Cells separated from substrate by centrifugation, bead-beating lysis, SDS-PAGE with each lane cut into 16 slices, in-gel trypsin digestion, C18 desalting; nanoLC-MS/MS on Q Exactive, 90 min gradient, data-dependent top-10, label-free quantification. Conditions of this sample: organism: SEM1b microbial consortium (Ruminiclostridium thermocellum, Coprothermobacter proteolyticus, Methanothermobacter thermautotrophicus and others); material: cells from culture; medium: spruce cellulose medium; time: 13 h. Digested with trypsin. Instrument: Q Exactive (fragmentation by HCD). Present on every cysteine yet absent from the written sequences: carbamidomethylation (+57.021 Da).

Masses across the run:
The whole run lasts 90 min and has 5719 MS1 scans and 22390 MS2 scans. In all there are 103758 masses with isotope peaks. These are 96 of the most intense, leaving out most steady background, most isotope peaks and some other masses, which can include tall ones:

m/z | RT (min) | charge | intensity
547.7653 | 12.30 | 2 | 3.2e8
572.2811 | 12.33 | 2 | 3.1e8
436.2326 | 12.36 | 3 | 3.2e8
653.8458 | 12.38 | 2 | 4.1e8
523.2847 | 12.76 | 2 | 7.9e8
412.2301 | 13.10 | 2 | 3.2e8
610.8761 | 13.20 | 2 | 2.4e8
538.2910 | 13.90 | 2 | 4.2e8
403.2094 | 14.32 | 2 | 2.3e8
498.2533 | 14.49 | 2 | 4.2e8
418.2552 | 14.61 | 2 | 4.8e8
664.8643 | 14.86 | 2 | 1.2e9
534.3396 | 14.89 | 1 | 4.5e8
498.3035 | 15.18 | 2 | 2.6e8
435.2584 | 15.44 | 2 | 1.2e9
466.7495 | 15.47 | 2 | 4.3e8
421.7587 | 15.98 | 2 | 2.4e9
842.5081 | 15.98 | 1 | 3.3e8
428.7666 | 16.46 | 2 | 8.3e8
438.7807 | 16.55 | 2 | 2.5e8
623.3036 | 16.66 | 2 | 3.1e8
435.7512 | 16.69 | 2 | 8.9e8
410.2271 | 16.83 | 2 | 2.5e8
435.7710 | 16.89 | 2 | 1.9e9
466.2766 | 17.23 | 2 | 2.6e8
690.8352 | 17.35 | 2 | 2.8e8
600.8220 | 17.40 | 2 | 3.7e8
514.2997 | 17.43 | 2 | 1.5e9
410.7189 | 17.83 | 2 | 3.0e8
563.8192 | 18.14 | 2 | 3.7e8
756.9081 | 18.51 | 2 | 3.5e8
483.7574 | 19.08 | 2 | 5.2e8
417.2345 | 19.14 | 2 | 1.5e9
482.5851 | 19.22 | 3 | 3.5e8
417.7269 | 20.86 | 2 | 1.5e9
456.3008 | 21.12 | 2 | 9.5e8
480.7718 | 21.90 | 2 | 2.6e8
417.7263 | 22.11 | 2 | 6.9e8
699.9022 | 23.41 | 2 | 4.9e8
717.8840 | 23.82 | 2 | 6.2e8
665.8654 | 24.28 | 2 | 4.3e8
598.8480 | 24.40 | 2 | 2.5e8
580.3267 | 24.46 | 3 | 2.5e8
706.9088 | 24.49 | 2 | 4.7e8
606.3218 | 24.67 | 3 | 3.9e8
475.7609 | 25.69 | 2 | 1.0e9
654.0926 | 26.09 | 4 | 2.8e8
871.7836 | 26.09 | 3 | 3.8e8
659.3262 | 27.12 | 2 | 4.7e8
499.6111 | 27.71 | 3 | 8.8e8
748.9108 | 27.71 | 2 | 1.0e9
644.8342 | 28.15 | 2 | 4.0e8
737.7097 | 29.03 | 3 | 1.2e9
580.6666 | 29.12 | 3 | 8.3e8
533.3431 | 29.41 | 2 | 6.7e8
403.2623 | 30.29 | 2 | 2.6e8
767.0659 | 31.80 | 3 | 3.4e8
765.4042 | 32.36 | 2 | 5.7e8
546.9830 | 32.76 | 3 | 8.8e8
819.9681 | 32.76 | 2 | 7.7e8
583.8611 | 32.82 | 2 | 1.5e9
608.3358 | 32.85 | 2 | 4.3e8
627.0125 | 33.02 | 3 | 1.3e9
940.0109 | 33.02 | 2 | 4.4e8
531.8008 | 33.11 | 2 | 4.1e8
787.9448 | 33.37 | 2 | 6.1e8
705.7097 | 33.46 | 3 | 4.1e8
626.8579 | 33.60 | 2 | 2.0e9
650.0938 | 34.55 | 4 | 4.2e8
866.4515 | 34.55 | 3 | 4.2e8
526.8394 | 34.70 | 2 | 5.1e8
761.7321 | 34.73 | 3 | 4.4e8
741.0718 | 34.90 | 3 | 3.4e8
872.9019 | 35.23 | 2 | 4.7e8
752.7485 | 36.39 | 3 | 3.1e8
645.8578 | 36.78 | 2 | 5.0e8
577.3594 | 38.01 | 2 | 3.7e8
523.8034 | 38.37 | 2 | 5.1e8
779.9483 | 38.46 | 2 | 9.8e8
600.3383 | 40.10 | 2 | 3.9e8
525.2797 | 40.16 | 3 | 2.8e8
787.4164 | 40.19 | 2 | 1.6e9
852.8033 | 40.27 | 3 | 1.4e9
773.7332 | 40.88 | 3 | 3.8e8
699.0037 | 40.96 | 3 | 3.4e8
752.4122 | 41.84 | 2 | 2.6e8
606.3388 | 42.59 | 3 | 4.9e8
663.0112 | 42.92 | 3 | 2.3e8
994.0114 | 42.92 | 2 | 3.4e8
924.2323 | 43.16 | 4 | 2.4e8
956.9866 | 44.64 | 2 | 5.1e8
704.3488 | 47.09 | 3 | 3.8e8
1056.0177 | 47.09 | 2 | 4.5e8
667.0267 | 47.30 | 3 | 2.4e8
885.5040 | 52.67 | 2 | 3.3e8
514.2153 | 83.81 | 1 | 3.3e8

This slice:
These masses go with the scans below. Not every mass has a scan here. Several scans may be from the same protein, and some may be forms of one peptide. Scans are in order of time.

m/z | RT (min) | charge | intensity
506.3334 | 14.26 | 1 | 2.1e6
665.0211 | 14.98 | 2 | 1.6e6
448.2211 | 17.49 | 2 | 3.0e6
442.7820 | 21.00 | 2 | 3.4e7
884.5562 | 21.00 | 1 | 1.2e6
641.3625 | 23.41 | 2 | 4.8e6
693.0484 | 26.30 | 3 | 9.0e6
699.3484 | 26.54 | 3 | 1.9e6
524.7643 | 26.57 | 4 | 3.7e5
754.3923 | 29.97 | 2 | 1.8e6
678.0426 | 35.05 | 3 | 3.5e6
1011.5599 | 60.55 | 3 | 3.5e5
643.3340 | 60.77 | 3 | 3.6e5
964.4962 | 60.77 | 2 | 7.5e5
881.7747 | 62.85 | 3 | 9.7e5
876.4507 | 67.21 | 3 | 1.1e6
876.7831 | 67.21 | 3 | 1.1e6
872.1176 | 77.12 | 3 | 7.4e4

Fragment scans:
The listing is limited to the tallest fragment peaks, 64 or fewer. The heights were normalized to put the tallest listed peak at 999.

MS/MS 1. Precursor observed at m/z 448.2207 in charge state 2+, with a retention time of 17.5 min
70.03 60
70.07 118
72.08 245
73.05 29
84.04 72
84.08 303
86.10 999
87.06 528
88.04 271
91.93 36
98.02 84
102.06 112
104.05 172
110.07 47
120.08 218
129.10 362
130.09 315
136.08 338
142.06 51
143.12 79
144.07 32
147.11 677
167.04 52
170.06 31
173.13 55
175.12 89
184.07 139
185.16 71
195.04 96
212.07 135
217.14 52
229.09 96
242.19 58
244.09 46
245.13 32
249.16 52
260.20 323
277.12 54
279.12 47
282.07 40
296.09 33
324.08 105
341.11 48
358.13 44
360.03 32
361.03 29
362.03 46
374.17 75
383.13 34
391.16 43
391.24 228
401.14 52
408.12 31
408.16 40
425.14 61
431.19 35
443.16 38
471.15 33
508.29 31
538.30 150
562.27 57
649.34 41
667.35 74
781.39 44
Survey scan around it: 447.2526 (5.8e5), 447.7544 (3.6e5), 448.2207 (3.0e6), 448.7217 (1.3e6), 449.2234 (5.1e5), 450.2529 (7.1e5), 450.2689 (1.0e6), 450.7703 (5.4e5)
Peptide: NNEFMLK
Probability correct: 99%
Runners-up: none close
From: GTPase Era (era, A3DEC0, Acetivibrio thermocellus)
Fragment annotation: 86.10: imm. L/I, 147.11: y1, 87.06: a1, 129.10: y1-H2O, 260.20: y2, 130.09: y1-NH3, 84.08: imm. K-NH3, 391.24: y3, 120.08: imm. F, 104.05: imm. M, 538.30: y4, 212.07: b2-NH3, 102.06: imm. E, 229.09: b2, 667.35: y5, 84.04: imm. E-H2O, 242.19: y2-H2O, 277.12: internal EF, 217.14: internal ML-CO, 341.11: b3-NH3, 279.12: internal FM, 244.09: internal NE, 358.13: b3, 781.39: y6, 391.16: internal NEF, 649.34: y5-H2O, 408.16: internal EFM, 245.13: internal ML

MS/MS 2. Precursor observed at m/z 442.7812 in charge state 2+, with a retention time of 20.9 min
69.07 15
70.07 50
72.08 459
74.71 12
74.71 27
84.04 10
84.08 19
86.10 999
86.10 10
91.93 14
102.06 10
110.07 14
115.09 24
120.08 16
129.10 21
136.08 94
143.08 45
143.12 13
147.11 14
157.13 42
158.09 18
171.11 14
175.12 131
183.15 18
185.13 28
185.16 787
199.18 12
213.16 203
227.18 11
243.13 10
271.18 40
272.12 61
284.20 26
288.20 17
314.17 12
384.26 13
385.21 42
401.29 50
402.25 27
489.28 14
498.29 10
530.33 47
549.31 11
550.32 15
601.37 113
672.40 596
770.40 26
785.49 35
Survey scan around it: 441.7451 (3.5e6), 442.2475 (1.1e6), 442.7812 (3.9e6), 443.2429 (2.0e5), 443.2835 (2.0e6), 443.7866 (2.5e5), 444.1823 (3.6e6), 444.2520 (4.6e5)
Peptide: VIAAELIR
Probability correct: 99%
Runners-up: none close
From: GTPase Era (era, A3DEC0, Acetivibrio thermocellus)
Fragment annotation: 86.10: imm. L/I, 185.16: a2, 672.40: y6, 72.08: imm. V, 213.16: b2, 175.12: y1, 601.37: y5, 272.12: internal AAE, 401.29: y3, 530.33: y4, 143.08: internal AA, 157.13: internal IA-CO, 385.21: internal IAAE, 271.18: y2-NH3, 785.49: y7, 185.13: internal IA, 284.20: b3, 115.09: internal AA-CO, 158.09: y1-NH3, 288.20: y2, 384.26: y3-NH3, 199.18: internal LI-CO, 314.17: internal AEL, 227.18: internal LI, 102.06: imm. E, 243.13: internal EL, 84.04: imm. E-H2O

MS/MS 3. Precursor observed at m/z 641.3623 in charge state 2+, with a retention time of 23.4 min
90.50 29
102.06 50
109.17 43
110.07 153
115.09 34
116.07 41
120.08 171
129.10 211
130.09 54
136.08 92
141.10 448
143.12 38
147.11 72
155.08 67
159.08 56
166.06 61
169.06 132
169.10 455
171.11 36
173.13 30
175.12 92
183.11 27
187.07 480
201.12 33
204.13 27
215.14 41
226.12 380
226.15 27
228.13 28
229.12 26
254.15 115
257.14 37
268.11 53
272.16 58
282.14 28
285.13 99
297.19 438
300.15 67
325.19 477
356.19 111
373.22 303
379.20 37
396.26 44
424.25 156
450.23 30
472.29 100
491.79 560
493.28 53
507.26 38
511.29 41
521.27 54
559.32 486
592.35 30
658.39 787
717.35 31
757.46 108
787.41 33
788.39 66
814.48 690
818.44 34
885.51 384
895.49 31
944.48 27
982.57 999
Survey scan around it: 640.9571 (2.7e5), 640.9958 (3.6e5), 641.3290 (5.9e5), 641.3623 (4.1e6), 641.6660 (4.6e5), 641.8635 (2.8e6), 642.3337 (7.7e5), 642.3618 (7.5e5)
Peptide: EGIPAGVVSVPTR
Probability correct: 99%
Runners-up: none close
From: Endo-1,4-beta-glucanase (MTH_437, O26537, Methanothermobacter thermautotrophicus)
Fragment annotation: 982.57: y10, 658.39: y6, 814.48: y8, 491.79: y10²⁺, 559.32: y5, 187.07: b2, 325.19: internal PAGV, 169.10: internal PA, 141.10: internal PA-CO, 885.51: y9, 226.12: internal PAG, 373.22: y3, 424.25: internal PAGVV, 169.06: b2-H2O, 356.19: y3-NH3, 757.46: y7, 472.29: y4, 175.12: y1, 300.15: b3, 272.16: a3, 159.08: a2, 102.06: a1, 511.29: internal PAGVVS, 143.12: internal GI-CO, 507.26: b6-H2O, 379.20: b4-H2O, 171.11: internal GI, 450.23: b5-H2O, 282.14: b3-H2O, 228.13: internal AGV

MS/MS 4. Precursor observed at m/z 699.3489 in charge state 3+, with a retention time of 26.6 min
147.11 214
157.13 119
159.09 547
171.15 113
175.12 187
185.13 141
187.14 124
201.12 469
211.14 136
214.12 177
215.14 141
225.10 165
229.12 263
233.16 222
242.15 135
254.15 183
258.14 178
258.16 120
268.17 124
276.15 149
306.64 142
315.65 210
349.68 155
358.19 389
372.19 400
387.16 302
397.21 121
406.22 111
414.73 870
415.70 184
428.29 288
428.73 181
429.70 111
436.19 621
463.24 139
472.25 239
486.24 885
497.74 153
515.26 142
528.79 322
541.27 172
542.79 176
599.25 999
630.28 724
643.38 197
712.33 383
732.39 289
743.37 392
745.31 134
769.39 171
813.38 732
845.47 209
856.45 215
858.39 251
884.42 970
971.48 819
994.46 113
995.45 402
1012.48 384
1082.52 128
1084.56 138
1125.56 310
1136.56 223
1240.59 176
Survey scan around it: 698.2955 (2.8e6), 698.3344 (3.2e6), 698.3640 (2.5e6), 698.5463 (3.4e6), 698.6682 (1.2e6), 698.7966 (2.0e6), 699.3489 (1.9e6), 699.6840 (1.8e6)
Peptide: RDDKDILDIQATIYCEK
Probability correct: 99%
Runners-up: none close
From: GTPase Era (era, A3DEC0, Acetivibrio thermocellus)
Fragment annotation: 599.25: y4, 884.42: y7, 486.24: b8²⁺, 971.48: b8, 813.38: y6, 630.28: b5, 436.19: y3, 201.12: internal DI-CO, 995.45: y8-NH3, 372.19: b6²⁺, 743.37: b6, 1012.48: y8, 712.33: y5, 1125.56: y9, 387.16: b3, 229.12: internal DI, 856.45: b7, 147.11: y1, 315.65: b5²⁺, 428.73: b7²⁺, 258.14: y2-H2O, 542.79: b9²⁺, 1240.59: y10, 497.74: y8-H2O²⁺, 276.15: y2, 515.26: b4, 306.64: b5-H2O²⁺, 215.14: internal TI, 1084.56: b9, 242.15: internal IQ, 187.14: internal TI-CO, 994.46: y8-H2O

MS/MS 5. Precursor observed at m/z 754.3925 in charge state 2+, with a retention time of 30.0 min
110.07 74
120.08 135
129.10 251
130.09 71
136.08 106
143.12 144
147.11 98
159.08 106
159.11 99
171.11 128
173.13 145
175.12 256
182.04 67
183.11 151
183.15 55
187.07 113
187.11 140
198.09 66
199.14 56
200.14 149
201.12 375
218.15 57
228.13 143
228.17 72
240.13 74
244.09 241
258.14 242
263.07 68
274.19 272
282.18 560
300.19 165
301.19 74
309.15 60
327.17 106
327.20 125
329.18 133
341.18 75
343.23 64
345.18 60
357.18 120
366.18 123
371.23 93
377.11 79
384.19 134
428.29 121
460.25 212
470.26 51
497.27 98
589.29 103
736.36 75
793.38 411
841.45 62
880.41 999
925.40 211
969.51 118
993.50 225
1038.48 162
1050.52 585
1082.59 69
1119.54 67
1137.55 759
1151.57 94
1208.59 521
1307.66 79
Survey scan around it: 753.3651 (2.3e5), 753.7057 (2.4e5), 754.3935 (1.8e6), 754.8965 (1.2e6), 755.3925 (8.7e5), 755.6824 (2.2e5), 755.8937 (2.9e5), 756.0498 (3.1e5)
Peptide: LSVASGISGFEGEVR
Probability correct: 99%
Runners-up: none close
From: Endo-1,4-beta-glucanase (MTH_437, O26537, Methanothermobacter thermautotrophicus)
Fragment annotation: 880.41: y8, 1137.55: y11, 1050.52: y10, 282.18: b3-H2O, 1208.59: y12, 793.38: y7, 201.12: b2, 274.19: y2, 175.12: y1, 258.14: internal SVA, 993.50: y9, 460.25: y4, 300.19: b3, 183.11: b2-H2O, 173.13: a2, 143.12: internal VA-CO, 187.11: internal SV, 120.08: imm. F, 329.18: internal ASGI, 171.11: internal VA, 159.08: internal AS, 589.29: y5, 159.11: internal SV-CO, 497.27: b6-H2O, 371.23: b4, 1307.66: y13, 736.36: y6, 240.13: internal SVA-H2O, 1119.54: y11-H2O, 343.23: a4, 345.18: internal SVAS
Probable second peptide in the scan: DAGLLLSEEYGNAR, charge 2, m/z 754.37; its peaks: 187.07: b2, 244.09: b3, 357.18: b4, 470.26: b5, 925.40: y8, 1038.48: y9, 1151.57: y10

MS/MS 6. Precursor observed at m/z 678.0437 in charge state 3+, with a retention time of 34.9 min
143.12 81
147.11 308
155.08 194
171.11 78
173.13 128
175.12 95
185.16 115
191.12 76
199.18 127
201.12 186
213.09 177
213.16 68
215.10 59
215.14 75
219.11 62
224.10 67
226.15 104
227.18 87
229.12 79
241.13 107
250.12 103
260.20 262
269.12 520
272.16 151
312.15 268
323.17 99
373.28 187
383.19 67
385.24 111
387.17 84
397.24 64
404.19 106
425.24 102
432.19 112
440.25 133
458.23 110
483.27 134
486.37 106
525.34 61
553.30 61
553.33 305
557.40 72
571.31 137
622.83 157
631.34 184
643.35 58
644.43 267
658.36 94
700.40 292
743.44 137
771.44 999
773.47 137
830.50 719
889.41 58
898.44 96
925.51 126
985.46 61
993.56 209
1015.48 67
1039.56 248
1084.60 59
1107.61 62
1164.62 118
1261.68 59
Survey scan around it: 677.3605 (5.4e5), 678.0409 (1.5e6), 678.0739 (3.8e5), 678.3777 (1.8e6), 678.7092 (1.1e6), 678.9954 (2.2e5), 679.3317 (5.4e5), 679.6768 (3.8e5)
Peptide: KPDVIFAPGNYGESALLIK
Probability correct: 99%
Runners-up: none close
From: Extracellular ligand-binding receptor (TEPIRE1_1743, U4QJA4, Tepidanaerobacter acetatoxydans)
Fragment annotation: 771.44: b7, 830.50: y8, 269.12: internal PGN, 147.11: y1, 553.33: b5, 700.40: b6, 312.15: internal PDV, 644.43: y6, 260.20: y2, 1039.56: b10, 993.56: y9, 155.08: internal PG, 373.28: y3, 631.34: y12²⁺, 213.09: internal PD, 622.83: y12-NH3²⁺, 272.16: internal SAL, 743.44: a7, 773.47: y7, 440.25: b4, 199.18: internal LL-CO, 925.51: b9, 1164.62: y11, 185.16: internal VI-CO, 432.19: internal PGNY, 385.24: internal SALL, 486.37: y4, 226.15: b2, 425.24: internal PDVI, 323.17: b3-H2O, 227.18: internal LL, 191.12: internal FA-CO, 557.40: y5, 213.16: internal VI, 1107.61: y10, 219.11: internal FA, 525.34: a5, 1261.68: y12, 215.10: internal DV, 643.35: internal PDVIFA

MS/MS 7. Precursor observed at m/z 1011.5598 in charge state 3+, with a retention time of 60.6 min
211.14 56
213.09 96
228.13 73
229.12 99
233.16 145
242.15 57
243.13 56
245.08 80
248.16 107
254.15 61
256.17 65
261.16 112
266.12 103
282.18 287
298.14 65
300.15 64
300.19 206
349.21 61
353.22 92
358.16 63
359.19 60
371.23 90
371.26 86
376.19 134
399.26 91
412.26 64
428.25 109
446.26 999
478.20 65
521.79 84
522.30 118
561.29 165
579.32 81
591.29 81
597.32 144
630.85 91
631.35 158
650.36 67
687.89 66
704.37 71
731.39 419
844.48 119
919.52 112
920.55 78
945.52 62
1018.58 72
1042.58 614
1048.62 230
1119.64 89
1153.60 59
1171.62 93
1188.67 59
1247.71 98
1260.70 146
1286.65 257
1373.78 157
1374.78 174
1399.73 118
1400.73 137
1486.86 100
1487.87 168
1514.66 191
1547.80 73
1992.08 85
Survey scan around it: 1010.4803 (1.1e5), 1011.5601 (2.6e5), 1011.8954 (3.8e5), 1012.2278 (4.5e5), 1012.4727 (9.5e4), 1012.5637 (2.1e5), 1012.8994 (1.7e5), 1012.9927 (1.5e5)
Peptide: VSLVASLIHQPDILFLDEPTIGLDPTTK
Probability correct: 99%
Runners-up: none close
From: Daunorubicin ABC transporter ATP-binding protein (DNK57_03815, A0A842YKS2, Methanothermobacter thermautotrophicus)
Fragment annotation: 446.26: y4, 1042.58: y10, 731.39: y7, 282.18: b3-H2O, 1286.65: y12, 1048.62: b10, 300.19: b3, 1374.78: b13 isotope, 1487.87: b14 isotope, 561.29: y5, 1373.78: b13, 1260.70: b12, 233.16: internal LF-CO, 597.32: internal PTIGLD, 1400.73: y13 isotope, 376.19: internal FLD, 844.48: y8, 1399.73: y13, 261.16: internal LF, 428.25: y4-H2O, 248.16: y2, 266.12: internal HQ, 1486.86: b14, 229.12: internal DI, 213.09: internal PD, 1171.62: y11, 399.26: b4, 630.85: b12²⁺, 371.23: internal SLVA, 371.26: a4, 521.79: y10²⁺, 245.08: internal DE, 920.55: b9, 478.20: internal HQPD, 300.15: internal PTT, 358.16: internal LDE, 945.52: y9, 349.21: y3, 1153.60: y11-H2O

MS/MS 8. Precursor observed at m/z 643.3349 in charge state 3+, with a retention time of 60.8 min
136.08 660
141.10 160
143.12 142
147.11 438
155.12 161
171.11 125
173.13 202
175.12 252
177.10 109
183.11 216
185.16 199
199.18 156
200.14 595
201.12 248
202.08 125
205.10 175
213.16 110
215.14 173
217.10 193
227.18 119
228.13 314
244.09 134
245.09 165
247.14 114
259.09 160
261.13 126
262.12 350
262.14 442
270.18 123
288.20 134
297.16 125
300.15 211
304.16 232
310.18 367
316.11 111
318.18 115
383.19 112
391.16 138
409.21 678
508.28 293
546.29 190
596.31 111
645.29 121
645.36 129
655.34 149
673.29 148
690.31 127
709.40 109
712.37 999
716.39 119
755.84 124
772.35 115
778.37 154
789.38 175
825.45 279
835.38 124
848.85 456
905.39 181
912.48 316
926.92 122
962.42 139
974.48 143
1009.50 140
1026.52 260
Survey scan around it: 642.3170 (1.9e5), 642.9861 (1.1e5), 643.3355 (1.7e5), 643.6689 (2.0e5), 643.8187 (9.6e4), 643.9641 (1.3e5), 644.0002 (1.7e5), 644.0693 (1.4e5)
Peptide: FNEEGLVLNSLGFVFDK
Probability correct: 99%
Runners-up: none close
From: Extracellular solute-binding protein family 1 (Cst_c26520, L7VS50, Thermoclostridium stercorarium)
Fragment annotation: 712.37: y6, 409.21: y3, 262.14: y2, 147.11: y1, 262.12: b2, 912.48: y8, 508.28: y4, 825.45: y7, 1026.52: y9, 304.16: internal GFV, 300.15: internal EGL, 789.38: b7, 245.09: b2-NH3, 655.34: y5, 673.29: b6-NH3, 1009.50: y9-NH3, 391.16: b3, 690.31: b6, 270.18: internal GLV, 772.35: b7-NH3, 318.18: internal LGF, 316.11: internal EEG

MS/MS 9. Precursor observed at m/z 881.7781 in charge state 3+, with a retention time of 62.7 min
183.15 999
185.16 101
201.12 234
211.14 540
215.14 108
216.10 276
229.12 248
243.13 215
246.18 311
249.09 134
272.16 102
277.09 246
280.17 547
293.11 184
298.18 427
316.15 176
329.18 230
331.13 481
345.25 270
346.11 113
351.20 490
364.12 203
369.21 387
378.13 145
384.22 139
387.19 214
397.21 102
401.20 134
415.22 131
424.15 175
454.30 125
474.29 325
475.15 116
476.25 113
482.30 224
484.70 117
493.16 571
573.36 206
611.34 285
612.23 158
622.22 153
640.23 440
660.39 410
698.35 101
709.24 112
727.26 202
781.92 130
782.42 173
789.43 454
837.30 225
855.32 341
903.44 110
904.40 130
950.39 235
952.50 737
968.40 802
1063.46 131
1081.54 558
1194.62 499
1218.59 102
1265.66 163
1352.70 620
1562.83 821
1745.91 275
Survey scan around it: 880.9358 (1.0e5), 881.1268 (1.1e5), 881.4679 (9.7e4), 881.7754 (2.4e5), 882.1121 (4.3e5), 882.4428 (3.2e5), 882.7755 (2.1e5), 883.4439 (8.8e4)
Peptide: DTM[+15.9949]EFSQIIPISALEYESVEVVK
Probability correct: 99%
Runners-up: none close
From: GTPase Era (era, A3DEC0, Acetivibrio thermocellus)
Fragment annotation: 183.15: internal IP-CO, 1562.83: y14, 968.40: b8, 952.50: y8, 1352.70: y12, 493.16: b4, 1081.54: y9, 280.17: internal PIS-H2O, 211.14: internal IP, 1194.62: y10, 789.43: y7, 640.23: b5, 298.18: internal PIS, 660.39: y6, 369.21: internal PISA, 855.32: b7, 474.29: y4, 246.18: y2, 611.34: internal PISALE, 216.10: internal SQ, 345.25: y3, 229.12: internal VE, 277.09: internal M[+15.9949]E, 950.39: b8-H2O, 201.12: internal IS, 329.18: internal SQI, 837.30: b7-H2O, 482.30: internal PISAL, 243.13: internal LE, 573.36: y5, 364.12: b3, 727.26: b6, 293.11: internal EY, 316.15: internal ESV, 424.15: internal M[+15.9949]EF, 782.42: y14²⁺ isotope, 1265.66: y11, 612.23: a5, 622.22: b5-H2O, 378.13: internal TM[+15.9949]E, 401.20: internal SALE, 249.09: internal TM[+15.9949], 415.22: internal SVEV, 904.40: b8-CH4SO, 781.92: y14²⁺, 475.15: b4-H2O, 346.11: b3-H2O, 476.25: internal FSQI, 709.24: b6-H2O, 215.14: internal LE-CO, 272.16: internal ISA

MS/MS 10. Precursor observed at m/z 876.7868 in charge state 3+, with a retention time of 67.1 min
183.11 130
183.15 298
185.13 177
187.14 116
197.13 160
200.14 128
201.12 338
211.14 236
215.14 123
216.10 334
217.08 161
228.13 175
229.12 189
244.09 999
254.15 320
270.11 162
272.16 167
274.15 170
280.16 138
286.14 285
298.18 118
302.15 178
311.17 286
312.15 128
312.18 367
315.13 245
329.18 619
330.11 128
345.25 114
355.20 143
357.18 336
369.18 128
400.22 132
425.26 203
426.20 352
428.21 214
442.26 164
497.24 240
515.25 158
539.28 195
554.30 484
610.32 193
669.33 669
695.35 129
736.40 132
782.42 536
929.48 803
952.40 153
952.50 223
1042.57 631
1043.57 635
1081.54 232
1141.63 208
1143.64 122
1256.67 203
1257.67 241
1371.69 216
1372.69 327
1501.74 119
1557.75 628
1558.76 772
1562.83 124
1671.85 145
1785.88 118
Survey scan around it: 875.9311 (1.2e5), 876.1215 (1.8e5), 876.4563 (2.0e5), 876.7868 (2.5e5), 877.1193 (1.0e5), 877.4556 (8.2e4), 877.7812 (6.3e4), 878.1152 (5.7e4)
Peptide: DTMEFSQIIPISALEYESVEVVK via the M+1 peak
Probability correct: 80%
Runners-up: none close
From: GTPase Era (era, A3DEC0, Acetivibrio thermocellus), if the peptide is right
Fragment annotation: 1081.54: y9, 952.50: y8, 217.08: b2, 952.40: b8, 330.11: b3-H2O, 1562.83: y14, 345.25: y3

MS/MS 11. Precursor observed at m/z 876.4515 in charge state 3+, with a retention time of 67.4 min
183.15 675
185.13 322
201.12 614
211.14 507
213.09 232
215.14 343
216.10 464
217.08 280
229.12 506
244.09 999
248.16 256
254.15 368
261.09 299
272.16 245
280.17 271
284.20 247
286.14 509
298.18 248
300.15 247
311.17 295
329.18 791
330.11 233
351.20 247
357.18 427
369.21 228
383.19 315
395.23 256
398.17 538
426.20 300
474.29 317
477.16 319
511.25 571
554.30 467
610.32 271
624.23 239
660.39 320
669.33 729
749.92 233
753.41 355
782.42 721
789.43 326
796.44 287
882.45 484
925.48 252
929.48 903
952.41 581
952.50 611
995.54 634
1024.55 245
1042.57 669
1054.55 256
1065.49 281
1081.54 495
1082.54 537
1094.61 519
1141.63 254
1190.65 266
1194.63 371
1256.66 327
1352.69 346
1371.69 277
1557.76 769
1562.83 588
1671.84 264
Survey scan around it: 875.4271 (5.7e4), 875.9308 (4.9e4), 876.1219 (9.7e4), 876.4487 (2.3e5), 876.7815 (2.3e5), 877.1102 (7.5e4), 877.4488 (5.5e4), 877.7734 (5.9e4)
Compared with scan 9, this peptide measures about 15.98 Da lighter. The peaks in common include that scan's y4, y6, y7, y8, y9, y10, y12 and y14. Shifted by that mass: scan 9's b5 to 624.23, b8 to 952.41.
Peptide: DTMEFSQIIPISALEYESVEVVK
Probability correct: 90%
Runners-up: none close
From: GTPase Era (era, A3DEC0, Acetivibrio thermocellus)
Fragment annotation: 329.18: internal SQI, 952.50: y8, 1562.83: y14, 952.41: b8, 1082.54: y9 isotope, 1081.54: y9, 1194.63: y10, 254.15: internal ISA-H2O, 1352.69: y12, 789.43: y7, 660.39: y6, 477.16: b4, 474.29: y4, 311.17: internal SQI-H2O, 1065.49: b9, 217.08: b2, 280.17: internal PIS-H2O, 298.18: internal PIS, 272.16: internal ISA, 624.23: b5, 330.11: b3-H2O, 369.21: internal PISA

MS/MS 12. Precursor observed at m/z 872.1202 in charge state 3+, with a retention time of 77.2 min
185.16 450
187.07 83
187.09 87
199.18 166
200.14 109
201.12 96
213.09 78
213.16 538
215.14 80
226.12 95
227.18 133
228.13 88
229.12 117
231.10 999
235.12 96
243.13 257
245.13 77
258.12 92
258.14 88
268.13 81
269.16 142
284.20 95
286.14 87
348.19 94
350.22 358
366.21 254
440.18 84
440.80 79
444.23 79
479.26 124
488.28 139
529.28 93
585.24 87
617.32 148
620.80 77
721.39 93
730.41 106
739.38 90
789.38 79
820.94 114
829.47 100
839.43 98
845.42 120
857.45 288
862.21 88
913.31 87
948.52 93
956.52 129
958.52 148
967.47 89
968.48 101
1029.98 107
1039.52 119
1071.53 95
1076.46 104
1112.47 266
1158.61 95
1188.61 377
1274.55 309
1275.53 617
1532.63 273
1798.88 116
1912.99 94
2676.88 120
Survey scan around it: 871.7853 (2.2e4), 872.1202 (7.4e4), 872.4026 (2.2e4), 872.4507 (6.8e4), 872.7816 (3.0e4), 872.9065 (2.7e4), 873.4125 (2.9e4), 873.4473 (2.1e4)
Peptide: unidentified

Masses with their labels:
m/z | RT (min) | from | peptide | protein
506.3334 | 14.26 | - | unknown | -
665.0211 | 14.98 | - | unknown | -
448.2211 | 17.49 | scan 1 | NNEFMLK | era
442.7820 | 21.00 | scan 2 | VIAAELIR | era
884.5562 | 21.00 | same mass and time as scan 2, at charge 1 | VIAAELIR | era
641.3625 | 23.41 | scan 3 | EGIPAGVVSVPTR | Endo-1,4-beta-glucanase (O26537)
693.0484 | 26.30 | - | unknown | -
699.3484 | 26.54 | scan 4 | RDDKDILDIQATIYCEK | era
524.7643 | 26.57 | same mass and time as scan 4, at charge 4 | RDDKDILDIQATIYCEK | era
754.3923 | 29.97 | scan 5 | LSVASGISGFEGEVR | Endo-1,4-beta-glucanase (O26537)
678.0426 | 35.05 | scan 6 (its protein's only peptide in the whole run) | KPDVIFAPGNYGESALLIK | Extracellular ligand-binding receptor (U4QJA4) (rests on one peptide)
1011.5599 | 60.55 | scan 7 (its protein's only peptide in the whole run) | VSLVASLIHQPDILFLDEPTIGLDPTTK | Daunorubicin ABC transporter ATP-binding protein (A0A842YKS2) (rests on one peptide)
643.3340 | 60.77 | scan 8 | FNEEGLVLNSLGFVFDK | Extracellular solute-binding protein family 1 (L7VS50)
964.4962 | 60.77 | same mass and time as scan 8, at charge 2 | FNEEGLVLNSLGFVFDK | Extracellular solute-binding protein family 1 (L7VS50)
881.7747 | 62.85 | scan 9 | DTM[+15.9949]EFSQIIPISALEYESVEVVK | era
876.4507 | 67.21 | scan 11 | DTMEFSQIIPISALEYESVEVVK | era
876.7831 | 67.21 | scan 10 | DTMEFSQIIPISALEYESVEVVK via the M+1 peak (uncertain) | era, if the peptide is right
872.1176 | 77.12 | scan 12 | unknown | -

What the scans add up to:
- Scans 1, 2, 4, 9 and 11: 4 peptides of GTPase Era (era, A3DEC0, Acetivibrio thermocellus). These scans cover residues 141-163, 189-196, 221-237 and 285-291 of its 297 residues. Scan 10 may belong here too.
- Scans 3 and 5: 2 peptides of Endo-1,4-beta-glucanase (MTH_437, O26537, Methanothermobacter thermautotrophicus). These scans cover residues 11-25 and 303-315 of its 343 residues.